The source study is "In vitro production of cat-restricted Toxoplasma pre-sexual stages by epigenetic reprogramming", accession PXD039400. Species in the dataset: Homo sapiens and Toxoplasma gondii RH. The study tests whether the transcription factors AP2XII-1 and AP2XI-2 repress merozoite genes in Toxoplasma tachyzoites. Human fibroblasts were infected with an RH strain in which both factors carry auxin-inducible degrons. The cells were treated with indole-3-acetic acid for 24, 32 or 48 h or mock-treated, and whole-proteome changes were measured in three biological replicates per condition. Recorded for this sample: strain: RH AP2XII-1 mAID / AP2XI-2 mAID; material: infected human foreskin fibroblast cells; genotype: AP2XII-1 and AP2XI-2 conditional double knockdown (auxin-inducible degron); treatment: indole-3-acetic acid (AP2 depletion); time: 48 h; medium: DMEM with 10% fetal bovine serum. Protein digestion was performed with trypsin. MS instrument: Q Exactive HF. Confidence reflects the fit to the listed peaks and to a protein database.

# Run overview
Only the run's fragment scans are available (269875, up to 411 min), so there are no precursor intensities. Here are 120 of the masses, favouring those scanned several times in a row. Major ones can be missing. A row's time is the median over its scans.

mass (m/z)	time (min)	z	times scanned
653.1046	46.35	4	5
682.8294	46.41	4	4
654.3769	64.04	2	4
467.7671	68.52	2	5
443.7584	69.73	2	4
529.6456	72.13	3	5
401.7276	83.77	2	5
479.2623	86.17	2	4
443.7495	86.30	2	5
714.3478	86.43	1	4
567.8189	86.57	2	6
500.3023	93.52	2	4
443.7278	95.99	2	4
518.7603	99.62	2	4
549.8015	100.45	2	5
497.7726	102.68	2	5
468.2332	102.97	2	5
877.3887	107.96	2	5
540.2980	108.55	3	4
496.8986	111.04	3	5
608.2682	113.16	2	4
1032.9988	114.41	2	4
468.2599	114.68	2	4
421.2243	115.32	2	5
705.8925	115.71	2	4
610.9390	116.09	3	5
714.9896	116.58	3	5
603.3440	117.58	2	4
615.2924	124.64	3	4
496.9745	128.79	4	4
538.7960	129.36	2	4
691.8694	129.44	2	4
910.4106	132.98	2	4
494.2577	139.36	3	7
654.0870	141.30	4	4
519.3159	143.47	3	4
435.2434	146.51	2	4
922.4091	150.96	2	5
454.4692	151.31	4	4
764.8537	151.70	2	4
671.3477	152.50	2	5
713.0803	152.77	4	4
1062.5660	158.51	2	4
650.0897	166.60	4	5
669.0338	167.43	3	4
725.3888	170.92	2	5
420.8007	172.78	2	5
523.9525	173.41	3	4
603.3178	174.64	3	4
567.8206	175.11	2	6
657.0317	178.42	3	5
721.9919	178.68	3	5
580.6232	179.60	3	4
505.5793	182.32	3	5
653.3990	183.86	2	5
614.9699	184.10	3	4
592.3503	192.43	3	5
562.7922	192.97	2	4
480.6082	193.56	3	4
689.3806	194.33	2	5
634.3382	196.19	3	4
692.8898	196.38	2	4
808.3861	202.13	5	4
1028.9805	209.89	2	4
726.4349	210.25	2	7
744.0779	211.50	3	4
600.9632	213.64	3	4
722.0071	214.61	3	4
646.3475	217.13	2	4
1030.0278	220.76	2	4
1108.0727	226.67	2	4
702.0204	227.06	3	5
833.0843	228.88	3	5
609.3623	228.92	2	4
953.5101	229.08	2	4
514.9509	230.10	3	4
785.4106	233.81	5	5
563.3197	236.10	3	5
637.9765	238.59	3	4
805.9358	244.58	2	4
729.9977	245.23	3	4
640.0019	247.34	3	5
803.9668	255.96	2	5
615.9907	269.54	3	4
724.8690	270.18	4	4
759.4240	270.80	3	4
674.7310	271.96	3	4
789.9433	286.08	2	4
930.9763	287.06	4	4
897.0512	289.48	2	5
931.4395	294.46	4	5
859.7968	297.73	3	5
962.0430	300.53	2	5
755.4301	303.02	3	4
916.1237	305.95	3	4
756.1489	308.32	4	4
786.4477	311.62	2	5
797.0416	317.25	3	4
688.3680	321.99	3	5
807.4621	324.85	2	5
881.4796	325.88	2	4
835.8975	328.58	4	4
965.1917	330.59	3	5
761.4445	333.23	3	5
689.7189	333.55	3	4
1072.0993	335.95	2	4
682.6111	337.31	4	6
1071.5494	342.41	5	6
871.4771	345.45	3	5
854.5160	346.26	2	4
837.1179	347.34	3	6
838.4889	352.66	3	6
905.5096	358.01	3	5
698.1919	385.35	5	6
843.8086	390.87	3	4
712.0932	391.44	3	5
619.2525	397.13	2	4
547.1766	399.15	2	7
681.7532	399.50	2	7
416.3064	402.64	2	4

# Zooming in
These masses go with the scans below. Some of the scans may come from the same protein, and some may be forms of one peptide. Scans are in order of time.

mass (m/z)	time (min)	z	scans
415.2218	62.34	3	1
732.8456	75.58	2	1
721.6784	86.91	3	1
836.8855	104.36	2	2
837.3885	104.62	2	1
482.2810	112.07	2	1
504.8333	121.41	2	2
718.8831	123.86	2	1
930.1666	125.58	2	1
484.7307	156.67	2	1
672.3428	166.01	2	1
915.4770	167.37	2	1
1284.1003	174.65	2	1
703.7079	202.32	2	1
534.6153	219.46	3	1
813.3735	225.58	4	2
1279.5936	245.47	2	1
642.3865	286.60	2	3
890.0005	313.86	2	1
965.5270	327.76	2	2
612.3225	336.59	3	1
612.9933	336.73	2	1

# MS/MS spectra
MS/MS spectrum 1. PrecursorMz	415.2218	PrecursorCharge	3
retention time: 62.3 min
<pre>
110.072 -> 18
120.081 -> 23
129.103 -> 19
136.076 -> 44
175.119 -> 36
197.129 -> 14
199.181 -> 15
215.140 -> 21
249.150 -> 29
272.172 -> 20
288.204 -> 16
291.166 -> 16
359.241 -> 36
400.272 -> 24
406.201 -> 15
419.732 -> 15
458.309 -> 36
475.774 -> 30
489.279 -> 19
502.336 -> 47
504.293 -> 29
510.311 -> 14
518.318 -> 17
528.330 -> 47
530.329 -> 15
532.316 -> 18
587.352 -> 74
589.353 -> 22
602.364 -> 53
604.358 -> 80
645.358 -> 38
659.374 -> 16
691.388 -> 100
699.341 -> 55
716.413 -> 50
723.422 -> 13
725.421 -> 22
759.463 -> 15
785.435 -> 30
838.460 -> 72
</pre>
Proposed peptide: YLEFYQKPR - confident
Protein: Uncharacterized protein (TGVEG_229620, A0A125YZD5, Toxoplasma gondii)
Marked peaks:
<pre>
110.072 -> 18 [?]
120.081 -> 23 [imm(F)]
129.103 -> 19 [?]
136.076 -> 44 [imm(Y)]
175.119 -> 36 [y1]
197.129 -> 14 [?]
199.181 -> 15 [?]
215.140 -> 21 [?]
249.150 -> 29 [?]
272.172 -> 20 [y2]
288.204 -> 16 [?]
291.166 -> 16 [?]
359.241 -> 36 [?]
400.272 -> 24 [y3]
406.201 -> 15 [b3]
419.732 -> 15 [y6++]
458.309 -> 36 [?]
475.774 -> 30 [?]
489.279 -> 19 [?]
502.336 -> 47 [?]
504.293 -> 29 [?]
510.311 -> 14 [?]
518.318 -> 17 [?]
528.330 -> 47 [y4]
530.329 -> 15 [?]
532.316 -> 18 [?]
587.352 -> 74 [?]
589.353 -> 22 [?]
602.364 -> 53 [?]
604.358 -> 80 [?]
645.358 -> 38 [?]
659.374 -> 16 [?]
691.388 -> 100 [y5]
699.341 -> 55 [?]
716.413 -> 50 [?]
723.422 -> 13 [?]
725.421 -> 22 [?]
759.463 -> 15 [?]
785.435 -> 30 [?]
838.460 -> 72 [y6]
</pre>

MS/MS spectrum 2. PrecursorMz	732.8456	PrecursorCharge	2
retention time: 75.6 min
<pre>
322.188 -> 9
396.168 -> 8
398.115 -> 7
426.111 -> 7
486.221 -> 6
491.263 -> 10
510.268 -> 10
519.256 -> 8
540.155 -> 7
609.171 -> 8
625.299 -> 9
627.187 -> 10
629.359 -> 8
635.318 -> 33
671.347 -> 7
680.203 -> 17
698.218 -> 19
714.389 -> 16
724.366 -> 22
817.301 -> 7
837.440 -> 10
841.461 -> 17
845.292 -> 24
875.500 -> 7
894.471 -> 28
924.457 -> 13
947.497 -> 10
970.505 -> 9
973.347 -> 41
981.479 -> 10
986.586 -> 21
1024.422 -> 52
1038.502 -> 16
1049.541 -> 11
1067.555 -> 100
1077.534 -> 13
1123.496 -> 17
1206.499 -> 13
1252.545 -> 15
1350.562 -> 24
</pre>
Proposed peptide: LVEVGGC[Carbamidomethyl]DPTDFR - fairly confident
Protein: Uncharacterized protein (TGVEG_229620, A0A125YZD5, Toxoplasma gondii)
Marked peaks:
<pre>
322.188 -> 9 [y2]
396.168 -> 8 [?]
398.115 -> 7 [?]
426.111 -> 7 [?]
486.221 -> 6 [?]
491.263 -> 10 [?]
510.268 -> 10 [?]
519.256 -> 8 [?]
540.155 -> 7 [?]
609.171 -> 8 [?]
625.299 -> 9 [?]
627.187 -> 10 [?]
629.359 -> 8 [?]
635.318 -> 33 [y5]
671.347 -> 7 [?]
680.203 -> 17 [?]
698.218 -> 19 [?]
714.389 -> 16 [?]
724.366 -> 22 [?]
817.301 -> 7 [?]
837.440 -> 10 [?]
841.461 -> 17 [?]
845.292 -> 24 [?]
875.500 -> 7 [?]
894.471 -> 28 [?]
924.457 -> 13 [?]
947.497 -> 10 [?]
970.505 -> 9 [?]
973.347 -> 41 [?]
981.479 -> 10 [?]
986.586 -> 21 [?]
1024.422 -> 52 [y9]
1038.502 -> 16 [?]
1049.541 -> 11 [?]
1067.555 -> 100 [?]
1077.534 -> 13 [?]
1123.496 -> 17 [y10]
1206.499 -> 13 [?]
1252.545 -> 15 [y11]
1350.562 -> 24 [?]
</pre>

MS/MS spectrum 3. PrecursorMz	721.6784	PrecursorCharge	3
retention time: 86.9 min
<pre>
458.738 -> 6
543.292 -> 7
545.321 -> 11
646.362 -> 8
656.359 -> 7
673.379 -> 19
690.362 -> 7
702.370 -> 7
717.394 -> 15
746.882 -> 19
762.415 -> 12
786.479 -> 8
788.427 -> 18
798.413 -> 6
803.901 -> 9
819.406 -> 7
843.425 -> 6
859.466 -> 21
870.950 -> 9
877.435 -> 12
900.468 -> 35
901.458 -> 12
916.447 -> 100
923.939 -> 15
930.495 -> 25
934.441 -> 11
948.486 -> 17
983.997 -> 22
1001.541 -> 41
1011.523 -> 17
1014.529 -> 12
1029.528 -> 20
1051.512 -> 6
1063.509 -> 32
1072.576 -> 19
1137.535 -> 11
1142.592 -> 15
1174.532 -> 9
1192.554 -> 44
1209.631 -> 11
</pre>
Proposed peptide: GGGQQENPADHAAAAAAELTQR - fairly confident
Protein: Virulent strain associated lipoprotein (BN1205_081850, A0A0F7V6V3, Toxoplasma gondii)
Marked peaks:
<pre>
458.738 -> 6 [?]
543.292 -> 7 [?]
545.321 -> 11 [?]
646.362 -> 8 [?]
656.359 -> 7 [?]
673.379 -> 19 [?]
690.362 -> 7 [?]
702.370 -> 7 [?]
717.394 -> 15 [y6]
746.882 -> 19 [y15++]
762.415 -> 12 [?]
786.479 -> 8 [?]
788.427 -> 18 [y7]
798.413 -> 6 [?]
803.901 -> 9 [y16++]
819.406 -> 7 [?]
843.425 -> 6 [?]
859.466 -> 21 [y8]
870.950 -> 9 [?]
877.435 -> 12 [?]
900.468 -> 35 [?]
901.458 -> 12 [?]
916.447 -> 100 [?]
923.939 -> 15 [y18-NH3++]
930.495 -> 25 [y9]
934.441 -> 11 [?]
948.486 -> 17 [?]
983.997 -> 22 [?]
1001.541 -> 41 [y10]
1011.523 -> 17 [?]
1014.529 -> 12 [?]
1029.528 -> 20 [?]
1051.512 -> 6 [?]
1063.509 -> 32 [?]
1072.576 -> 19 [y11]
1137.535 -> 11 [?]
1142.592 -> 15 [?]
1174.532 -> 9 [?]
1192.554 -> 44 [?]
1209.631 -> 11 [y12]
</pre>

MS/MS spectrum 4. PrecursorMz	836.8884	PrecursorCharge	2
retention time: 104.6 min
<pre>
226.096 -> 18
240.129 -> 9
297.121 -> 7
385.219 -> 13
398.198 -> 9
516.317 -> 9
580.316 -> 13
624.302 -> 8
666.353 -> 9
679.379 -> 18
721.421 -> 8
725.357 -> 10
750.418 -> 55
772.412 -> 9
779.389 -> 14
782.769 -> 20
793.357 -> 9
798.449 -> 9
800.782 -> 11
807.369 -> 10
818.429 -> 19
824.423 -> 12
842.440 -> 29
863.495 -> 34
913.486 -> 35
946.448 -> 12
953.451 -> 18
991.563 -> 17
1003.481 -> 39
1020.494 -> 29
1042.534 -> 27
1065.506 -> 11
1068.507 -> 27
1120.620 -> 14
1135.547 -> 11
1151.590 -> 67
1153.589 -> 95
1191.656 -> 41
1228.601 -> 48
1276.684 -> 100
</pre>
Proposed peptide: ENAEWEAYYLQQK with an M+1 precursor - confident
Protein: NOL1/NOP2/sun family domain-containing protein (BN1205_079110, A0A0F7V078, Toxoplasma gondii)
Marked peaks:
<pre>
226.096 -> 18 [?]
240.129 -> 9 [?]
297.121 -> 7 [b3-H2O]
385.219 -> 13 [y3-H2O]
398.198 -> 9 [?]
516.317 -> 9 [y4]
580.316 -> 13 [?]
624.302 -> 8 [?]
666.353 -> 9 [?]
679.379 -> 18 [y5]
721.421 -> 8 [?]
725.357 -> 10 [?]
750.418 -> 55 [?]
772.412 -> 9 [?]
779.389 -> 14 [?]
782.769 -> 20 [?]
793.357 -> 9 [?]
798.449 -> 9 [?]
800.782 -> 11 [?]
807.369 -> 10 [?]
818.429 -> 19 [?]
824.423 -> 12 [?]
842.440 -> 29 [y6]
863.495 -> 34 [?]
913.486 -> 35 [y7]
946.448 -> 12 [?]
953.451 -> 18 [?]
991.563 -> 17 [?]
1003.481 -> 39 [?]
1020.494 -> 29 [?]
1042.534 -> 27 [y8]
1065.506 -> 11 [?]
1068.507 -> 27 [?]
1120.620 -> 14 [?]
1135.547 -> 11 [?]
1151.590 -> 67 [?]
1153.589 -> 95 [?]
1191.656 -> 41 [?]
1228.601 -> 48 [y9]
1276.684 -> 100 [?]
</pre>

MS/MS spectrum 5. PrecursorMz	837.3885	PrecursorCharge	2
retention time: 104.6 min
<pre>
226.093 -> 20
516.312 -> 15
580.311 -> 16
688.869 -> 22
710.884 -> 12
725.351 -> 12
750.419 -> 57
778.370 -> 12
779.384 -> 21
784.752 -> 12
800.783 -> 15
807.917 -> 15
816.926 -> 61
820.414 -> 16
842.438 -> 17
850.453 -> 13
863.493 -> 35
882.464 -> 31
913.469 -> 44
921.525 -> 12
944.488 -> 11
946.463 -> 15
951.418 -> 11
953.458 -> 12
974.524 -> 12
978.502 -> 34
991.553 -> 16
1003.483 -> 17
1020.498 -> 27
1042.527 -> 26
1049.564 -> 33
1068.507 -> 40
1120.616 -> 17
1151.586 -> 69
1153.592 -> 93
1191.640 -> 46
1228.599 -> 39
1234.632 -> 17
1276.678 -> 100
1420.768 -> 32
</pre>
Proposed peptide: VDC[Carbamidomethyl]M[Oxidation]C[Carbamidomethyl]QLGIEYIR with an M+1 precursor - fairly confident
Protein: Uncharacterized protein (TGRH88_001790, A0A7J6KE31, Toxoplasma gondii)
Marked peaks:
<pre>
226.093 -> 20 [?]
516.312 -> 15 [?]
580.311 -> 16 [y4]
688.869 -> 22 [?]
710.884 -> 12 [?]
725.351 -> 12 [?]
750.419 -> 57 [y6]
778.370 -> 12 [?]
779.384 -> 21 [?]
784.752 -> 12 [?]
800.783 -> 15 [?]
807.917 -> 15 [?]
816.926 -> 61 [?]
820.414 -> 16 [?]
842.438 -> 17 [?]
850.453 -> 13 [?]
863.493 -> 35 [y7]
882.464 -> 31 [?]
913.469 -> 44 [?]
921.525 -> 12 [?]
944.488 -> 11 [?]
946.463 -> 15 [?]
951.418 -> 11 [?]
953.458 -> 12 [?]
974.524 -> 12 [y8-NH3]
978.502 -> 34 [?]
991.553 -> 16 [y8]
1003.483 -> 17 [?]
1020.498 -> 27 [?]
1042.527 -> 26 [?]
1049.564 -> 33 [?]
1068.507 -> 40 [?]
1120.616 -> 17 [?]
1151.586 -> 69 [y9]
1153.592 -> 93 [?]
1191.640 -> 46 [?]
1228.599 -> 39 [?]
1234.632 -> 17 [?]
1276.678 -> 100 [?]
1420.768 -> 32 [?]
</pre>

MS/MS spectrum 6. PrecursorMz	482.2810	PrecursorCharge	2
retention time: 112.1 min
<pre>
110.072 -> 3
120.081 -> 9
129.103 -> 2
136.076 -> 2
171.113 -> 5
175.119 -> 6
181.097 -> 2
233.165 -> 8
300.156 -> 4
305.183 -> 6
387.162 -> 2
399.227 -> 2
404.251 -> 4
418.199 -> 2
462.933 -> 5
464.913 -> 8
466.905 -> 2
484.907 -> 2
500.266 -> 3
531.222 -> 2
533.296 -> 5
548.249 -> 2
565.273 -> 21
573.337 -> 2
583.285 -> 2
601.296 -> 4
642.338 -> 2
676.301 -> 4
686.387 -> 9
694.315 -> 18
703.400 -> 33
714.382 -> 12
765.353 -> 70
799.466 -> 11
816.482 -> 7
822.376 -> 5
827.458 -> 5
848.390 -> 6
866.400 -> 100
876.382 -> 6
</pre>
Proposed peptide: FLGLEVTGK - confident
Protein: Stromelysin-1 (MMP3, P08254, Homo sapiens) (or a close relative)
Marked peaks:
<pre>
110.072 -> 3 [?]
120.081 -> 9 [imm(F)]
129.103 -> 2 [y1-H2O]
136.076 -> 2 [?]
171.113 -> 5 [?]
175.119 -> 6 [?]
181.097 -> 2 [?]
233.165 -> 8 [a2]
300.156 -> 4 [int. GLE]
305.183 -> 6 [y3]
387.162 -> 2 [?]
399.227 -> 2 [int. GLEV]
404.251 -> 4 [y4]
418.199 -> 2 [?]
462.933 -> 5 [?]
464.913 -> 8 [?]
466.905 -> 2 [?]
484.907 -> 2 [?]
500.266 -> 3 [?]
531.222 -> 2 [?]
533.296 -> 5 [y5]
548.249 -> 2 [?]
565.273 -> 21 [?]
573.337 -> 2 [?]
583.285 -> 2 [?]
601.296 -> 4 [?]
642.338 -> 2 [?]
676.301 -> 4 [?]
686.387 -> 9 [?]
694.315 -> 18 [?]
703.400 -> 33 [y7]
714.382 -> 12 [?]
765.353 -> 70 [?]
799.466 -> 11 [?]
816.482 -> 7 [y8]
822.376 -> 5 [?]
827.458 -> 5 [?]
848.390 -> 6 [?]
866.400 -> 100 [?]
876.382 -> 6 [?]
</pre>

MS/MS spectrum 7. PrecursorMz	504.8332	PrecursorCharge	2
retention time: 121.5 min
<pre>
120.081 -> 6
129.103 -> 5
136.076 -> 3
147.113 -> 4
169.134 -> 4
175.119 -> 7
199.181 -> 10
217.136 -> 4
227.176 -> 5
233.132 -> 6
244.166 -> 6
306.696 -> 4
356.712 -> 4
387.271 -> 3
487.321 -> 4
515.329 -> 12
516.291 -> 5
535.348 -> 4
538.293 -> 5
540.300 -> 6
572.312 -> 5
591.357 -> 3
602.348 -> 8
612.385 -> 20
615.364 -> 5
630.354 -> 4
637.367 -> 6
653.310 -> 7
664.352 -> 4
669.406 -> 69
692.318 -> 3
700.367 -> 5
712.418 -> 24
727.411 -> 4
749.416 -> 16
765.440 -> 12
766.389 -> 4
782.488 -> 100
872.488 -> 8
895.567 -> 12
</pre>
Proposed peptide: LLLGPQVIR - confident
Protein: Uncharacterized protein (TGVEG_229620, A0A125YZD5, Toxoplasma gondii)
Marked peaks:
<pre>
120.081 -> 6 [?]
129.103 -> 5 [?]
136.076 -> 3 [?]
147.113 -> 4 [?]
169.134 -> 4 [?]
175.119 -> 7 [y1]
199.181 -> 10 [a2]
217.136 -> 4 [?]
227.176 -> 5 [b2]
233.132 -> 6 [?]
244.166 -> 6 [?]
306.696 -> 4 [y5++]
356.712 -> 4 [?]
387.271 -> 3 [y3]
487.321 -> 4 [?]
515.329 -> 12 [y4]
516.291 -> 5 [?]
535.348 -> 4 [?]
538.293 -> 5 [?]
540.300 -> 6 [?]
572.312 -> 5 [?]
591.357 -> 3 [?]
602.348 -> 8 [?]
612.385 -> 20 [y5]
615.364 -> 5 [?]
630.354 -> 4 [?]
637.367 -> 6 [?]
653.310 -> 7 [?]
664.352 -> 4 [?]
669.406 -> 69 [y6]
692.318 -> 3 [?]
700.367 -> 5 [?]
712.418 -> 24 [?]
727.411 -> 4 [?]
749.416 -> 16 [?]
765.440 -> 12 [?]
766.389 -> 4 [?]
782.488 -> 100 [y7]
872.488 -> 8 [?]
895.567 -> 12 [y8]
</pre>

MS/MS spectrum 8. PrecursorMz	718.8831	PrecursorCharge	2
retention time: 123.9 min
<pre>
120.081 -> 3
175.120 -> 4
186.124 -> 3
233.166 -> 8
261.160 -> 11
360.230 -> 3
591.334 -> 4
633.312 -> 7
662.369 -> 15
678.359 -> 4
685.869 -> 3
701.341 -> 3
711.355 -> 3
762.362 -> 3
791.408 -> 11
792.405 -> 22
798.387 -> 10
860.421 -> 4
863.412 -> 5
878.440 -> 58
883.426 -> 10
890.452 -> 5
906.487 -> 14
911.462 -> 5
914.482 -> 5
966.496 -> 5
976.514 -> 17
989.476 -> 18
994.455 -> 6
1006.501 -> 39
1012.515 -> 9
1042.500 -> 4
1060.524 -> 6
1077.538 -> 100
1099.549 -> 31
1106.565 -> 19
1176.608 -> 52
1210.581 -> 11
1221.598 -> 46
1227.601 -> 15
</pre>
Proposed peptide: FLVAQSEAATIMR - confident
Protein: NOL1/NOP2/sun family domain-containing protein (BN1205_079110, A0A0F7V078, Toxoplasma gondii)
Marked peaks:
<pre>
120.081 -> 3 [imm(F)]
175.120 -> 4 [y1]
186.124 -> 3 [?]
233.166 -> 8 [a2]
261.160 -> 11 [b2]
360.230 -> 3 [b3]
591.334 -> 4 [y5]
633.312 -> 7 [?]
662.369 -> 15 [y6]
678.359 -> 4 [?]
685.869 -> 3 [?]
701.341 -> 3 [?]
711.355 -> 3 [?]
762.362 -> 3 [?]
791.408 -> 11 [y7]
792.405 -> 22 [?]
798.387 -> 10 [?]
860.421 -> 4 [?]
863.412 -> 5 [?]
878.440 -> 58 [y8]
883.426 -> 10 [?]
890.452 -> 5 [?]
906.487 -> 14 [?]
911.462 -> 5 [?]
914.482 -> 5 [?]
966.496 -> 5 [?]
976.514 -> 17 [?]
989.476 -> 18 [y9-NH3]
994.455 -> 6 [?]
1006.501 -> 39 [y9]
1012.515 -> 9 [?]
1042.500 -> 4 [?]
1060.524 -> 6 [?]
1077.538 -> 100 [y10]
1099.549 -> 31 [?]
1106.565 -> 19 [?]
1176.608 -> 52 [y11]
1210.581 -> 11 [?]
1221.598 -> 46 [?]
1227.601 -> 15 [?]
</pre>
Probable co-eluting peptide: IPQSTLSEFYPR (2+), giving 911.462 y7, 1012.515 y8, 1099.549 y9, 1227.601 y10

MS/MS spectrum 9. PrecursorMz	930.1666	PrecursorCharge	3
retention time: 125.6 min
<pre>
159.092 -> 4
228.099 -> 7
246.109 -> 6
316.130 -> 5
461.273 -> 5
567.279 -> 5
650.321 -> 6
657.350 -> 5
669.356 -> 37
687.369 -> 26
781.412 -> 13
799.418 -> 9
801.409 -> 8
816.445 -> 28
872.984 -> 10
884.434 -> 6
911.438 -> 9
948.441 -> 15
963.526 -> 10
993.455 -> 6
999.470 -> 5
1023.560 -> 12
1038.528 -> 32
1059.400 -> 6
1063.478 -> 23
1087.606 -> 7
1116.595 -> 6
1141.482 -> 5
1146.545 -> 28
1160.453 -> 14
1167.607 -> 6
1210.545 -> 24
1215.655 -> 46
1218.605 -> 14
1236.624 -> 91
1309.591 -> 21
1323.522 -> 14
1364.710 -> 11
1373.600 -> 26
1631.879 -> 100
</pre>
Proposed peptide: SASLPTDASLTLPVAKPTPGSQPPADAAK - fairly confident
Protein: Virulent strain associated lipoprotein (BN1205_081850, A0A0F7V6V3, Toxoplasma gondii)
Marked peaks:
<pre>
159.092 -> 4 [?]
228.099 -> 7 [b3-H2O]
246.109 -> 6 [b3]
316.130 -> 5 [?]
461.273 -> 5 [?]
567.279 -> 5 [?]
650.321 -> 6 [?]
657.350 -> 5 [?]
669.356 -> 37 [y7]
687.369 -> 26 [?]
781.412 -> 13 [?]
799.418 -> 9 [?]
801.409 -> 8 [?]
816.445 -> 28 [y17++]
872.984 -> 10 [y18++]
884.434 -> 6 [y9]
911.438 -> 9 [?]
948.441 -> 15 [?]
963.526 -> 10 [?]
993.455 -> 6 [?]
999.470 -> 5 [?]
1023.560 -> 12 [y21++]
1038.528 -> 32 [y11]
1059.400 -> 6 [?]
1063.478 -> 23 [?]
1087.606 -> 7 [?]
1116.595 -> 6 [y23++]
1141.482 -> 5 [?]
1146.545 -> 28 [?]
1160.453 -> 14 [?]
1167.607 -> 6 [?]
1210.545 -> 24 [?]
1215.655 -> 46 [y25++]
1218.605 -> 14 [y13-H2O]
1236.624 -> 91 [y13]
1309.591 -> 21 [?]
1323.522 -> 14 [?]
1364.710 -> 11 [y14]
1373.600 -> 26 [?]
1631.879 -> 100 [y17]
</pre>

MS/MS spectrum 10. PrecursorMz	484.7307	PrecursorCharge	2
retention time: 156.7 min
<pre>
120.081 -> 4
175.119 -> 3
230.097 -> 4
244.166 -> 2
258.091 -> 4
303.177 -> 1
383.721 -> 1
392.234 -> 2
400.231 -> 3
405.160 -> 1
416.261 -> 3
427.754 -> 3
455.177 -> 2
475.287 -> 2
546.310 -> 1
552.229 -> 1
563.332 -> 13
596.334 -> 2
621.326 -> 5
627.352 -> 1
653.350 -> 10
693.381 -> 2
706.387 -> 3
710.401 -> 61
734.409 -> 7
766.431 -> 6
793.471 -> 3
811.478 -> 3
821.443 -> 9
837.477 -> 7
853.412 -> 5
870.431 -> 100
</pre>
Proposed peptide: M[Oxidation]EEFLQR - fairly confident
Protein: Protein prune homolog 2 (PRUNE2, Q8WUY3, Homo sapiens)
Marked peaks:
<pre>
120.081 -> 4 [imm(F)]
175.119 -> 3 [y1]
230.097 -> 4 [?]
244.166 -> 2 [?]
258.091 -> 4 [?]
303.177 -> 1 [y2]
383.721 -> 1 [?]
392.234 -> 2 [?]
400.231 -> 3 [?]
405.160 -> 1 [?]
416.261 -> 3 [y3]
427.754 -> 3 [?]
455.177 -> 2 [?]
475.287 -> 2 [?]
546.310 -> 1 [y4-NH3]
552.229 -> 1 [?]
563.332 -> 13 [y4]
596.334 -> 2 [?]
621.326 -> 5 [?]
627.352 -> 1 [?]
653.350 -> 10 [?]
693.381 -> 2 [?]
706.387 -> 3 [?]
710.401 -> 61 [?]
734.409 -> 7 [?]
766.431 -> 6 [?]
793.471 -> 3 [?]
811.478 -> 3 [?]
821.443 -> 9 [?]
837.477 -> 7 [?]
853.412 -> 5 [?]
870.431 -> 100 [?]
</pre>

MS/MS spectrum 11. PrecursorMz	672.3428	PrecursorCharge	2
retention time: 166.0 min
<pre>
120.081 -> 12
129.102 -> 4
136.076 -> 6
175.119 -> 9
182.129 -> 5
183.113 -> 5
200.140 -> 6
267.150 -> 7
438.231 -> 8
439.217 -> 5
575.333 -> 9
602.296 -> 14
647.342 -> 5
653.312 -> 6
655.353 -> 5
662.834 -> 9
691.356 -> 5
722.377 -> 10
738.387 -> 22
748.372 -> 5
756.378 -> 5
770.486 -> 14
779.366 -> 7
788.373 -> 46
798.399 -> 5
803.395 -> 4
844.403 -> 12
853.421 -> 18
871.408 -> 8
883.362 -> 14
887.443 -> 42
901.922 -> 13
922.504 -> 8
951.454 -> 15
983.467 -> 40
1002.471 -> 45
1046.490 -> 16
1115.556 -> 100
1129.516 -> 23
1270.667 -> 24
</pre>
Proposed peptide: QVLDVWTYYR with an M+1 precursor - confident
Protein: Uncharacterized protein (TGVEG_229620, A0A125YZD5, Toxoplasma gondii)
Marked peaks:
<pre>
120.081 -> 12 [?]
129.102 -> 4 [?]
136.076 -> 6 [imm(Y)]
175.119 -> 9 [y1]
182.129 -> 5 [?]
183.113 -> 5 [?]
200.140 -> 6 [a2]
267.150 -> 7 [?]
438.231 -> 8 [b4-H2O]
439.217 -> 5 [b4-NH3]
575.333 -> 9 [?]
602.296 -> 14 [y4]
647.342 -> 5 [?]
653.312 -> 6 [?]
655.353 -> 5 [?]
662.834 -> 9 [p-H2O++]
691.356 -> 5 [?]
722.377 -> 10 [?]
738.387 -> 22 [?]
748.372 -> 5 [?]
756.378 -> 5 [?]
770.486 -> 14 [?]
779.366 -> 7 [?]
788.373 -> 46 [y5]
798.399 -> 5 [?]
803.395 -> 4 [?]
844.403 -> 12 [?]
853.421 -> 18 [?]
871.408 -> 8 [?]
883.362 -> 14 [?]
887.443 -> 42 [y6]
901.922 -> 13 [?]
922.504 -> 8 [?]
951.454 -> 15 [?]
983.467 -> 40 [?]
1002.471 -> 45 [y7]
1046.490 -> 16 [?]
1115.556 -> 100 [y8]
1129.516 -> 23 [?]
1270.667 -> 24 [?]
</pre>

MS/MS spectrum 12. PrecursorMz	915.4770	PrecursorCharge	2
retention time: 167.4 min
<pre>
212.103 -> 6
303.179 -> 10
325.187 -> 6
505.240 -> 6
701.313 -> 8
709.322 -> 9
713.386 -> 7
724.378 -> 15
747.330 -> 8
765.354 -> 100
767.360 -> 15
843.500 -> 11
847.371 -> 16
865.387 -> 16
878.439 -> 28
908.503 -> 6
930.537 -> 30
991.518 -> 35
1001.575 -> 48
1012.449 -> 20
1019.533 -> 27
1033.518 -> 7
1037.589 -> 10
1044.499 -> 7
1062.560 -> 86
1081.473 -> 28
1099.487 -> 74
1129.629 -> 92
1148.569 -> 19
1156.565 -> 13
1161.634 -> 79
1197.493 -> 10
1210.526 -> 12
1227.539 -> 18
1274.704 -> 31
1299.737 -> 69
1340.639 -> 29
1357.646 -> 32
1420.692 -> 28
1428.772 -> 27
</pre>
Proposed peptide: GEQSEGLQASSLVNALAR - fairly confident
Protein: Uncharacterized protein (TGVEG_229620, A0A125YZD5, Toxoplasma gondii)
Marked peaks:
<pre>
212.103 -> 6 [?]
303.179 -> 10 [?]
325.187 -> 6 [?]
505.240 -> 6 [?]
701.313 -> 8 [b7]
709.322 -> 9 [?]
713.386 -> 7 [?]
724.378 -> 15 [?]
747.330 -> 8 [?]
765.354 -> 100 [?]
767.360 -> 15 [?]
843.500 -> 11 [y8]
847.371 -> 16 [?]
865.387 -> 16 [?]
878.439 -> 28 [y17-NH3++]
908.503 -> 6 [?]
930.537 -> 30 [y9]
991.518 -> 35 [?]
1001.575 -> 48 [y10]
1012.449 -> 20 [?]
1019.533 -> 27 [?]
1033.518 -> 7 [?]
1037.589 -> 10 [?]
1044.499 -> 7 [?]
1062.560 -> 86 [?]
1081.473 -> 28 [?]
1099.487 -> 74 [?]
1129.629 -> 92 [y11]
1148.569 -> 19 [?]
1156.565 -> 13 [?]
1161.634 -> 79 [?]
1197.493 -> 10 [?]
1210.526 -> 12 [?]
1227.539 -> 18 [?]
1274.704 -> 31 [?]
1299.737 -> 69 [y13]
1340.639 -> 29 [?]
1357.646 -> 32 [?]
1420.692 -> 28 [?]
1428.772 -> 27 [y14]
</pre>

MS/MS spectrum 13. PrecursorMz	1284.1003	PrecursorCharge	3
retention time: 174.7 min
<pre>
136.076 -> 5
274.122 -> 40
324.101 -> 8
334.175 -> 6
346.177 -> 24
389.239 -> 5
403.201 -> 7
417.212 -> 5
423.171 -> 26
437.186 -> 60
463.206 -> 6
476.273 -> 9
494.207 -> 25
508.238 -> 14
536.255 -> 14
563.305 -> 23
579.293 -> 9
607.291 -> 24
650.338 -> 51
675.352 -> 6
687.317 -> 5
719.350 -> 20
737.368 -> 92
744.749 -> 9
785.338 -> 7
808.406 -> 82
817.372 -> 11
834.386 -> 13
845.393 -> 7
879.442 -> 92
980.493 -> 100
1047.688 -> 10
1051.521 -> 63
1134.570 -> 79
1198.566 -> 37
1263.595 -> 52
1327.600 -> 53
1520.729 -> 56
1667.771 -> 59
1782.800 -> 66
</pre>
Proposed peptide: not identified
A peptide near this m/z would explain some peaks: LC[Carbamidomethyl]YVALDFEQEM[Oxidation]ATAASSSSLEK (2+), giving 274.122 b2, 389.239 y3, 437.186 b3, 476.273 y4, 536.255 b4, 563.305 y5, 607.291 b5, 650.338 y6, 737.368 y7, 808.406 y8, 879.442 y9, 980.493 y10, 1051.521 y11, 1198.566 y12, 1327.600 y13

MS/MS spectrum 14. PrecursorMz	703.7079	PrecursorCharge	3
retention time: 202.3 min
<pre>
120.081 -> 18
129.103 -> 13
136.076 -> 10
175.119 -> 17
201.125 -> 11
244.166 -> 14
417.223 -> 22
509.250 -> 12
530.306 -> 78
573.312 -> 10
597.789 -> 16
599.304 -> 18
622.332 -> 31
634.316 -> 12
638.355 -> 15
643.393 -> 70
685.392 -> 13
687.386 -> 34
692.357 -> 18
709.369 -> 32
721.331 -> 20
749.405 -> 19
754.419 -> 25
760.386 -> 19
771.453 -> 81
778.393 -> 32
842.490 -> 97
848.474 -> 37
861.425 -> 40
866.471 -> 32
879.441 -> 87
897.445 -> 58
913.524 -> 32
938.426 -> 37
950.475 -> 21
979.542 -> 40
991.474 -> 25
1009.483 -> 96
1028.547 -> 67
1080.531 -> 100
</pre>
Proposed peptide: AQTHALSSTLADAAQILQNR - confident
Protein: ABC transporter transmembrane region domain-containing protein (BN1205_049230, B9QNV2, Toxoplasma gondii)
Marked peaks:
<pre>
120.081 -> 18 [?]
129.103 -> 13 [?]
136.076 -> 10 [?]
175.119 -> 17 [y1]
201.125 -> 11 [int. LS]
244.166 -> 14 [?]
417.223 -> 22 [y3]
509.250 -> 12 [b5]
530.306 -> 78 [y4]
573.312 -> 10 [?]
597.789 -> 16 [?]
599.304 -> 18 [?]
622.332 -> 31 [b6]
634.316 -> 12 [b13++]
638.355 -> 15 [?]
643.393 -> 70 [y5]
685.392 -> 13 [?]
687.386 -> 34 [?]
692.357 -> 18 [y13-NH3++]
709.369 -> 32 [b7]
721.331 -> 20 [?]
749.405 -> 19 [?]
754.419 -> 25 [y6-NH3]
760.386 -> 19 [?]
771.453 -> 81 [y6]
778.393 -> 32 [b8-H2O]
842.490 -> 97 [y7]
848.474 -> 37 [?]
861.425 -> 40 [?]
866.471 -> 32 [?]
879.441 -> 87 [b9-H2O]
897.445 -> 58 [b9]
913.524 -> 32 [y8]
938.426 -> 37 [?]
950.475 -> 21 [?]
979.542 -> 40 [?]
991.474 -> 25 [?]
1009.483 -> 96 [?]
1028.547 -> 67 [y9]
1080.531 -> 100 [?]
</pre>

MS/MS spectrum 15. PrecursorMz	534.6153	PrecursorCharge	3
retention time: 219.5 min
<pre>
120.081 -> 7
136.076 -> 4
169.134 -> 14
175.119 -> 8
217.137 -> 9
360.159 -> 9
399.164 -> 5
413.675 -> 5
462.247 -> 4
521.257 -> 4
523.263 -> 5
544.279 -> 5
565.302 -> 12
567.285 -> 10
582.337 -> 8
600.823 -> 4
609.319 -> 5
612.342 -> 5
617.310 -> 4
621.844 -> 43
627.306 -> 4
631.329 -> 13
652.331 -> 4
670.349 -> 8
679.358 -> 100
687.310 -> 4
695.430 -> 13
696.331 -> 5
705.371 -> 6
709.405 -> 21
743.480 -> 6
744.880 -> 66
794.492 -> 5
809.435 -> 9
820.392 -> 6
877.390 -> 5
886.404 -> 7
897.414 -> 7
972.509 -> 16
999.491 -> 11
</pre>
Proposed peptide: no reliable match

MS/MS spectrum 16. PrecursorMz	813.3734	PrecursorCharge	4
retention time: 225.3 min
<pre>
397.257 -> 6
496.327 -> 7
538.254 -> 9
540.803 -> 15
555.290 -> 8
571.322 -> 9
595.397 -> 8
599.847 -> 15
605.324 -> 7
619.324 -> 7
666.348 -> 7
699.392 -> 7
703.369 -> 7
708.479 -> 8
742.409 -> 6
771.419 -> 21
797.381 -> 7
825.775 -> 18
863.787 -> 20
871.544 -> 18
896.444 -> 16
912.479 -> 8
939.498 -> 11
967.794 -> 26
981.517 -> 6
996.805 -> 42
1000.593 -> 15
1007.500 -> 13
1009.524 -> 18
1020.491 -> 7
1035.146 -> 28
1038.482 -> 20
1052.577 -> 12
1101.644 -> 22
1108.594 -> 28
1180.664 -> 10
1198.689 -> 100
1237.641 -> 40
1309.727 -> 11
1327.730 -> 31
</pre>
Proposed peptide: no confident match

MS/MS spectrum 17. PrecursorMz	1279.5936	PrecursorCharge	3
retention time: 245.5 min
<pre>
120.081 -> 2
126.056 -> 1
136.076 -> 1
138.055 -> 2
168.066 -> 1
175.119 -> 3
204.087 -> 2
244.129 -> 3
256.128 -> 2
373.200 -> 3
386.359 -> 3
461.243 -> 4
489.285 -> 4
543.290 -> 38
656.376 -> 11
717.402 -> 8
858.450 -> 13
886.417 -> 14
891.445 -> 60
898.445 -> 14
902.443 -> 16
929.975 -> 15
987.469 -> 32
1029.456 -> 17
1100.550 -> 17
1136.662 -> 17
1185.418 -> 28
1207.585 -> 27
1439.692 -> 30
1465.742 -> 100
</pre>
Proposed peptide: QVLHNYFPASQSEDAEAFEDSEQLLESDLPPSSR with an M+1 precursor - tentative
Protein: Uncharacterized protein (TGVEG_229620, A0A125YZD5, Toxoplasma gondii), if the peptide is right
Marked peaks:
<pre>
120.081 -> 2 [imm(F)]
126.056 -> 1 [?]
136.076 -> 1 [imm(Y)]
138.055 -> 2 [?]
168.066 -> 1 [?]
175.119 -> 3 [y1]
204.087 -> 2 [?]
244.129 -> 3 [?]
256.128 -> 2 [int. PAS]
373.200 -> 3 [?]
386.359 -> 3 [?]
461.243 -> 4 [b4-NH3]
489.285 -> 4 [?]
543.290 -> 38 [y5]
656.376 -> 11 [y6]
717.402 -> 8 [?]
858.450 -> 13 [?]
886.417 -> 14 [?]
891.445 -> 60 [?]
898.445 -> 14 [?]
902.443 -> 16 [b7]
929.975 -> 15 [?]
987.469 -> 32 [y9]
1029.456 -> 17 [?]
1100.550 -> 17 [y10]
1136.662 -> 17 [?]
1185.418 -> 28 [?]
1207.585 -> 27 [?]
1439.692 -> 30 [?]
1465.742 -> 100 [?]
</pre>

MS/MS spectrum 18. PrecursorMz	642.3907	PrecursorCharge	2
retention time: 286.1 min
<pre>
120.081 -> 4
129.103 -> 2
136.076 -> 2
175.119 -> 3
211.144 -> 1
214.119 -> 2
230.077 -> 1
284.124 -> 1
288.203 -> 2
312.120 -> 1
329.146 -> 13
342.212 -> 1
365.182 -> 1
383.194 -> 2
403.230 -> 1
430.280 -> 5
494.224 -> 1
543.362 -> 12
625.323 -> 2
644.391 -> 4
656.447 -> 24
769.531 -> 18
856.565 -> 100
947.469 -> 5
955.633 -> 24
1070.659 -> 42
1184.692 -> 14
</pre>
Proposed peptide: VNDVSLLLAALR - confident
Protein: Uncharacterized protein (TGVEG_229620, A0A125YZD5, Toxoplasma gondii)
Marked peaks:
<pre>
120.081 -> 4 [?]
129.103 -> 2 [?]
136.076 -> 2 [?]
175.119 -> 3 [y1]
211.144 -> 1 [?]
214.119 -> 2 [b2]
230.077 -> 1 [int. ND]
284.124 -> 1 [?]
288.203 -> 2 [y2]
312.120 -> 1 [b3-NH3]
329.146 -> 13 [b3]
342.212 -> 1 [y3-NH3]
365.182 -> 1 [?]
383.194 -> 2 [?]
403.230 -> 1 [?]
430.280 -> 5 [y4]
494.224 -> 1 [?]
543.362 -> 12 [y5]
625.323 -> 2 [?]
644.391 -> 4 [?]
656.447 -> 24 [y6]
769.531 -> 18 [y7]
856.565 -> 100 [y8]
947.469 -> 5 [?]
955.633 -> 24 [y9]
1070.659 -> 42 [y10]
1184.692 -> 14 [?]
</pre>

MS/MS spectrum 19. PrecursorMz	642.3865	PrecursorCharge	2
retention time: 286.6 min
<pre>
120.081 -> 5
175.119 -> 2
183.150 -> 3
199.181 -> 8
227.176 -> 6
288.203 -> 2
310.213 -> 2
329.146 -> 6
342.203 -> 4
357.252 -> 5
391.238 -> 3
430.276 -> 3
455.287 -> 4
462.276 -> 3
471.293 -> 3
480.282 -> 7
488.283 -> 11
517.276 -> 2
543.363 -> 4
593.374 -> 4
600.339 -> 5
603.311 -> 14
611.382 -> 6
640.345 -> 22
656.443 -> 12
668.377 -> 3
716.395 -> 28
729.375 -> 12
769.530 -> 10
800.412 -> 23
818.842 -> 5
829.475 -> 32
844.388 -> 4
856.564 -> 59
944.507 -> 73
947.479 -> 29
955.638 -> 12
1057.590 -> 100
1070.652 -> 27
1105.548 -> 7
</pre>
Same precursor as scan 18 and at about the same time. Shared peaks include scan 18's y2, y4, y5, y6, y7, y8, y9 and y10.
Proposed peptide: VNDVSLLLAALR - confident
Protein: Uncharacterized protein (TGVEG_229620, A0A125YZD5, Toxoplasma gondii)
Marked peaks:
<pre>
120.081 -> 5 [?]
175.119 -> 2 [y1]
183.150 -> 3 [?]
199.181 -> 8 [?]
227.176 -> 6 [?]
288.203 -> 2 [y2]
310.213 -> 2 [?]
329.146 -> 6 [b3]
342.203 -> 4 [?]
357.252 -> 5 [?]
391.238 -> 3 [?]
430.276 -> 3 [y4]
455.287 -> 4 [?]
462.276 -> 3 [?]
471.293 -> 3 [?]
480.282 -> 7 [?]
488.283 -> 11 [?]
517.276 -> 2 [?]
543.363 -> 4 [y5]
593.374 -> 4 [?]
600.339 -> 5 [?]
603.311 -> 14 [?]
611.382 -> 6 [?]
640.345 -> 22 [?]
656.443 -> 12 [y6]
668.377 -> 3 [?]
716.395 -> 28 [?]
729.375 -> 12 [?]
769.530 -> 10 [y7]
800.412 -> 23 [?]
818.842 -> 5 [?]
829.475 -> 32 [?]
844.388 -> 4 [?]
856.564 -> 59 [y8]
944.507 -> 73 [?]
947.479 -> 29 [?]
955.638 -> 12 [y9]
1057.590 -> 100 [?]
1070.652 -> 27 [y10]
1105.548 -> 7 [?]
</pre>
Probable co-eluting peptide: LLLDILDAELR (2+), giving 227.176 b2, 455.287 b4, 488.283 y4, 603.311 y5, 716.395 y6, 829.475 y7, 944.507 y8, 1057.590 y9

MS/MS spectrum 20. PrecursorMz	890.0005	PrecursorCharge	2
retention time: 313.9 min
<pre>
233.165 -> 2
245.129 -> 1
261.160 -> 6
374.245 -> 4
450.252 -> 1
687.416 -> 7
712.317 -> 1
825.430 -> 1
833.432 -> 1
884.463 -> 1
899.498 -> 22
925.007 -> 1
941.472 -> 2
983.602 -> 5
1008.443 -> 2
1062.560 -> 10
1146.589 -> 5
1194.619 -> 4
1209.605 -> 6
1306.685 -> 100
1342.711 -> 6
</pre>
Proposed peptide: LFLVPFYPDAASLVAR - fairly confident
Protein: DNA primase, large subunit (BN1205_054630, B9QHR4, Toxoplasma gondii)
Marked peaks:
<pre>
233.165 -> 2 [a2]
245.129 -> 1 [int. PF]
261.160 -> 6 [b2]
374.245 -> 4 [b3]
450.252 -> 1 [y9++]
687.416 -> 7 [y7]
712.317 -> 1 [?]
825.430 -> 1 [?]
833.432 -> 1 [?]
884.463 -> 1 [?]
899.498 -> 22 [y9]
925.007 -> 1 [?]
941.472 -> 2 [?]
983.602 -> 5 [?]
1008.443 -> 2 [?]
1062.560 -> 10 [y10]
1146.589 -> 5 [?]
1194.619 -> 4 [?]
1209.605 -> 6 [?]
1306.685 -> 100 [y12]
1342.711 -> 6 [?]
</pre>

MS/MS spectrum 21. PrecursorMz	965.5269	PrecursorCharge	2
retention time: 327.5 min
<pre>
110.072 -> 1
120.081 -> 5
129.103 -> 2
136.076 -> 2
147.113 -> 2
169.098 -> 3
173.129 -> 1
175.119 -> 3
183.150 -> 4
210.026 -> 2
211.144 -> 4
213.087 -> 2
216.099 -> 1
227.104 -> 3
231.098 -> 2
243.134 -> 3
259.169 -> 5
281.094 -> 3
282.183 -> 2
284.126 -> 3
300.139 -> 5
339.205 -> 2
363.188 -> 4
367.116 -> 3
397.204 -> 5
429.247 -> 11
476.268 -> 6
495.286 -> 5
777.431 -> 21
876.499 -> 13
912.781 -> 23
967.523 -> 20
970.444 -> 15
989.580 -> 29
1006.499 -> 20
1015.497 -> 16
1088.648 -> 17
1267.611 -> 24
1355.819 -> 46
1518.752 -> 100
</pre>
Proposed peptide: QSTEEGPLVLVTTVLSEK - confident
Protein: NOL1/NOP2/sun family domain-containing protein (BN1205_079110, A0A0F7V078, Toxoplasma gondii)
Marked peaks:
<pre>
110.072 -> 1 [?]
120.081 -> 5 [?]
129.103 -> 2 [y1-H2O]
136.076 -> 2 [?]
147.113 -> 2 [y1]
169.098 -> 3 [?]
173.129 -> 1 [?]
175.119 -> 3 [?]
183.150 -> 4 [?]
210.026 -> 2 [?]
211.144 -> 4 [?]
213.087 -> 2 [?]
216.099 -> 1 [b2]
227.104 -> 3 [?]
231.098 -> 2 [?]
243.134 -> 3 [?]
259.169 -> 5 [?]
281.094 -> 3 [?]
282.183 -> 2 [?]
284.126 -> 3 [?]
300.139 -> 5 [?]
339.205 -> 2 [?]
363.188 -> 4 [y3]
367.116 -> 3 [?]
397.204 -> 5 [int. EGPL]
429.247 -> 11 [?]
476.268 -> 6 [y4]
495.286 -> 5 [y9++]
777.431 -> 21 [y7]
876.499 -> 13 [y8]
912.781 -> 23 [?]
967.523 -> 20 [?]
970.444 -> 15 [?]
989.580 -> 29 [y9]
1006.499 -> 20 [?]
1015.497 -> 16 [?]
1088.648 -> 17 [y10]
1267.611 -> 24 [?]
1355.819 -> 46 [y13]
1518.752 -> 100 [?]
</pre>

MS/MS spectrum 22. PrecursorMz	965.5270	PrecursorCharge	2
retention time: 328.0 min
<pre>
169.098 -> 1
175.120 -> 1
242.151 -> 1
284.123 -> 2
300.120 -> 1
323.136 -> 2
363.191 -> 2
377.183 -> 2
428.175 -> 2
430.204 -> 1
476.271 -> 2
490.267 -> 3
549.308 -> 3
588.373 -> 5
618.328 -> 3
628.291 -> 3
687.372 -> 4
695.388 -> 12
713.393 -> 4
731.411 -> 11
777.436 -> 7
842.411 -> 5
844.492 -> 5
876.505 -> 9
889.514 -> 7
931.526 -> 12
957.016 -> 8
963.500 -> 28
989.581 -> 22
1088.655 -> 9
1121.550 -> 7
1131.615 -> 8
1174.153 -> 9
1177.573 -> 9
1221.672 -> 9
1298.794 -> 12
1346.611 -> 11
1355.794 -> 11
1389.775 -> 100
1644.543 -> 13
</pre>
Same precursor as scan 21 and at about the same time. The peaks in common include scan 21's y3, y4, y7, y8, y9 and y10.
Proposed peptide: QSTEEGPLVLVTTVLSEK - fairly confident
Protein: NOL1/NOP2/sun family domain-containing protein (BN1205_079110, A0A0F7V078, Toxoplasma gondii)
Marked peaks:
<pre>
169.098 -> 1 [?]
175.120 -> 1 [?]
242.151 -> 1 [?]
284.123 -> 2 [int. EGP]
300.120 -> 1 [b3-NH3]
323.136 -> 2 [?]
363.191 -> 2 [y3]
377.183 -> 2 [?]
428.175 -> 2 [b4-H2O]
430.204 -> 1 [?]
476.271 -> 2 [y4]
490.267 -> 3 [?]
549.308 -> 3 [?]
588.373 -> 5 [?]
618.328 -> 3 [?]
628.291 -> 3 [?]
687.372 -> 4 [?]
695.388 -> 12 [?]
713.393 -> 4 [?]
731.411 -> 11 [?]
777.436 -> 7 [y7]
842.411 -> 5 [?]
844.492 -> 5 [?]
876.505 -> 9 [y8]
889.514 -> 7 [?]
931.526 -> 12 [?]
957.016 -> 8 [p-NH3++]
963.500 -> 28 [?]
989.581 -> 22 [y9]
1088.655 -> 9 [y10]
1121.550 -> 7 [?]
1131.615 -> 8 [?]
1174.153 -> 9 [?]
1177.573 -> 9 [?]
1221.672 -> 9 [?]
1298.794 -> 12 [y12]
1346.611 -> 11 [?]
1355.794 -> 11 [?]
1389.775 -> 100 [?]
1644.543 -> 13 [?]
</pre>

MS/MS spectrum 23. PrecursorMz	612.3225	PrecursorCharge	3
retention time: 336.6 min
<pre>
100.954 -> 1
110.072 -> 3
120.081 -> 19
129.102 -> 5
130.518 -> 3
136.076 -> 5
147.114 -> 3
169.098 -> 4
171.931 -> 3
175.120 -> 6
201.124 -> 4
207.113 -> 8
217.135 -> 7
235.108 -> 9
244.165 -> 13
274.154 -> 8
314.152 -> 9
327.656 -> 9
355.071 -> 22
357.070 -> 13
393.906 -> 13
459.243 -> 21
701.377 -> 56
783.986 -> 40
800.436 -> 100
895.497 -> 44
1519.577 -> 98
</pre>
Proposed peptide: FSPFSVQELVEIFHR - fairly confident
Protein: Uncharacterized protein (TGVEG_229620, A0A125YZD5, Toxoplasma gondii)
Marked peaks:
<pre>
100.954 -> 1 [?]
110.072 -> 3 [imm(H)]
120.081 -> 19 [imm(F)]
129.102 -> 5 [?]
130.518 -> 3 [?]
136.076 -> 5 [?]
147.114 -> 3 [?]
169.098 -> 4 [?]
171.931 -> 3 [?]
175.120 -> 6 [y1]
201.124 -> 4 [?]
207.113 -> 8 [a2]
217.135 -> 7 [?]
235.108 -> 9 [b2]
244.165 -> 13 [?]
274.154 -> 8 [?]
314.152 -> 9 [b3-H2O]
327.656 -> 9 [?]
355.071 -> 22 [?]
357.070 -> 13 [?]
393.906 -> 13 [?]
459.243 -> 21 [y3]
701.377 -> 56 [y5]
783.986 -> 40 [?]
800.436 -> 100 [y6]
895.497 -> 44 [?]
1519.577 -> 98 [?]
</pre>

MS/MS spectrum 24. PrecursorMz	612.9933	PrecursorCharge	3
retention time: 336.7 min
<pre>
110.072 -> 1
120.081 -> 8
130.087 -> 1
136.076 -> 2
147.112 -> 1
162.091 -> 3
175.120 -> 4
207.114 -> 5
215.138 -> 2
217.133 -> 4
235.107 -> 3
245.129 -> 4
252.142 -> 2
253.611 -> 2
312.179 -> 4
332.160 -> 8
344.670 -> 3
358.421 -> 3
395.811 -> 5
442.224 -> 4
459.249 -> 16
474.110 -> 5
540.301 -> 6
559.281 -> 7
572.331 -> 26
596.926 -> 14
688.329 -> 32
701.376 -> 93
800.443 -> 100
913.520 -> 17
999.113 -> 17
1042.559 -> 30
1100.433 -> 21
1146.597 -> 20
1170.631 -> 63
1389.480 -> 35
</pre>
Proposed peptide: FSPFSVQELVEIFHR with an M+2 precursor - confident
Protein: Uncharacterized protein (TGVEG_229620, A0A125YZD5, Toxoplasma gondii)
Marked peaks:
<pre>
110.072 -> 1 [imm(H)]
120.081 -> 8 [imm(F)]
130.087 -> 1 [?]
136.076 -> 2 [?]
147.112 -> 1 [?]
162.091 -> 3 [?]
175.120 -> 4 [y1]
207.114 -> 5 [a2]
215.138 -> 2 [?]
217.133 -> 4 [int. PF-CO]
235.107 -> 3 [b2]
245.129 -> 4 [int. PF]
252.142 -> 2 [?]
253.611 -> 2 [?]
312.179 -> 4 [y2]
332.160 -> 8 [b3]
344.670 -> 3 [?]
358.421 -> 3 [?]
395.811 -> 5 [?]
442.224 -> 4 [y3-NH3]
459.249 -> 16 [y3]
474.110 -> 5 [?]
540.301 -> 6 [?]
559.281 -> 7 [?]
572.331 -> 26 [y4]
596.926 -> 14 [?]
688.329 -> 32 [int. PFSVQE]
701.376 -> 93 [y5]
800.443 -> 100 [y6]
913.520 -> 17 [y7]
999.113 -> 17 [?]
1042.559 -> 30 [y8]
1100.433 -> 21 [?]
1146.597 -> 20 [?]
1170.631 -> 63 [y9]
1389.480 -> 35 [?]
</pre>

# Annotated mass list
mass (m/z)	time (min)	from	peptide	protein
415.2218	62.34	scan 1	YLEFYQKPR	Uncharacterized protein (A0A125YZD5)
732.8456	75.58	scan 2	LVEVGGC[Carbamidomethyl]DPTDFR	Uncharacterized protein (A0A125YZD5)
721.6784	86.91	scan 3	GGGQQENPADHAAAAAAELTQR	Virulent strain associated lipoprotein (A0A0F7V6V3)
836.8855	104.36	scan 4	ENAEWEAYYLQQK with an M+1 precursor	NOL1/NOP2/sun family domain-containing protein (A0A0F7V078)
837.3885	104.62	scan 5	VDC[Carbamidomethyl]M[Oxidation]C[Carbamidomethyl]QLGIEYIR with an M+1 precursor	Uncharacterized protein (A0A7J6KE31)
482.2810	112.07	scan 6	FLGLEVTGK	MMP3 (or a close relative)
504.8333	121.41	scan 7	LLLGPQVIR	Uncharacterized protein (A0A125YZD5)
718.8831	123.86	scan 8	FLVAQSEAATIMR	NOL1/NOP2/sun family domain-containing protein (A0A0F7V078)
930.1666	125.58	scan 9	SASLPTDASLTLPVAKPTPGSQPPADAAK	Virulent strain associated lipoprotein (A0A0F7V6V3)
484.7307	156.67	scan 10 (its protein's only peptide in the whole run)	M[Oxidation]EEFLQR	PRUNE2 (rests on one peptide)
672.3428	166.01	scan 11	QVLDVWTYYR with an M+1 precursor	Uncharacterized protein (A0A125YZD5)
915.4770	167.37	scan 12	GEQSEGLQASSLVNALAR	Uncharacterized protein (A0A125YZD5)
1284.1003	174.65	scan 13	unlabelled	-
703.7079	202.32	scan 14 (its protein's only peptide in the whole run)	AQTHALSSTLADAAQILQNR	ABC transporter transmembrane region domain-containing protein (B9QNV2) (rests on one peptide)
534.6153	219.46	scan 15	unlabelled	-
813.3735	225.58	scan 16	unlabelled	-
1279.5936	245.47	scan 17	QVLHNYFPASQSEDAEAFEDSEQLLESDLPPSSR with an M+1 precursor (uncertain)	Uncharacterized protein (A0A125YZD5), if the peptide is right
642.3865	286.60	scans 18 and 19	VNDVSLLLAALR	Uncharacterized protein (A0A125YZD5)
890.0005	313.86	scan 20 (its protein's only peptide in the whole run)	LFLVPFYPDAASLVAR	DNA primase, large subunit (B9QHR4) (rests on one peptide)
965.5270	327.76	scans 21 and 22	QSTEEGPLVLVTTVLSEK	NOL1/NOP2/sun family domain-containing protein (A0A0F7V078)
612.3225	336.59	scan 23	FSPFSVQELVEIFHR	Uncharacterized protein (A0A125YZD5)
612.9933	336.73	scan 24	FSPFSVQELVEIFHR with an M+2 precursor	Uncharacterized protein (A0A125YZD5)

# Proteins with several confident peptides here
- Scans 1, 2, 7, 11, 12, 18, 19, 23 and 24: 7 peptides of Uncharacterized protein (TGVEG_229620, A0A125YZD5, Toxoplasma gondii). These scans cover residues 297-305, 346-355, 372-384, 624-638, 641-652, 806-823 and 909-917 of its 1012 residues. Scan 17 may belong here too.
- Scans 3 and 9: 2 peptides of Virulent strain associated lipoprotein (BN1205_081850, A0A0F7V6V3, Toxoplasma gondii). These scans cover residues 2318-2339 and 3037-3065 of its 4705 residues.
- Scans 4, 8, 21 and 22: 3 peptides of NOL1/NOP2/sun family domain-containing protein (BN1205_079110, A0A0F7V078, Toxoplasma gondii). These scans cover residues 29-41, 171-183 and 988-1005 of its 1097 residues.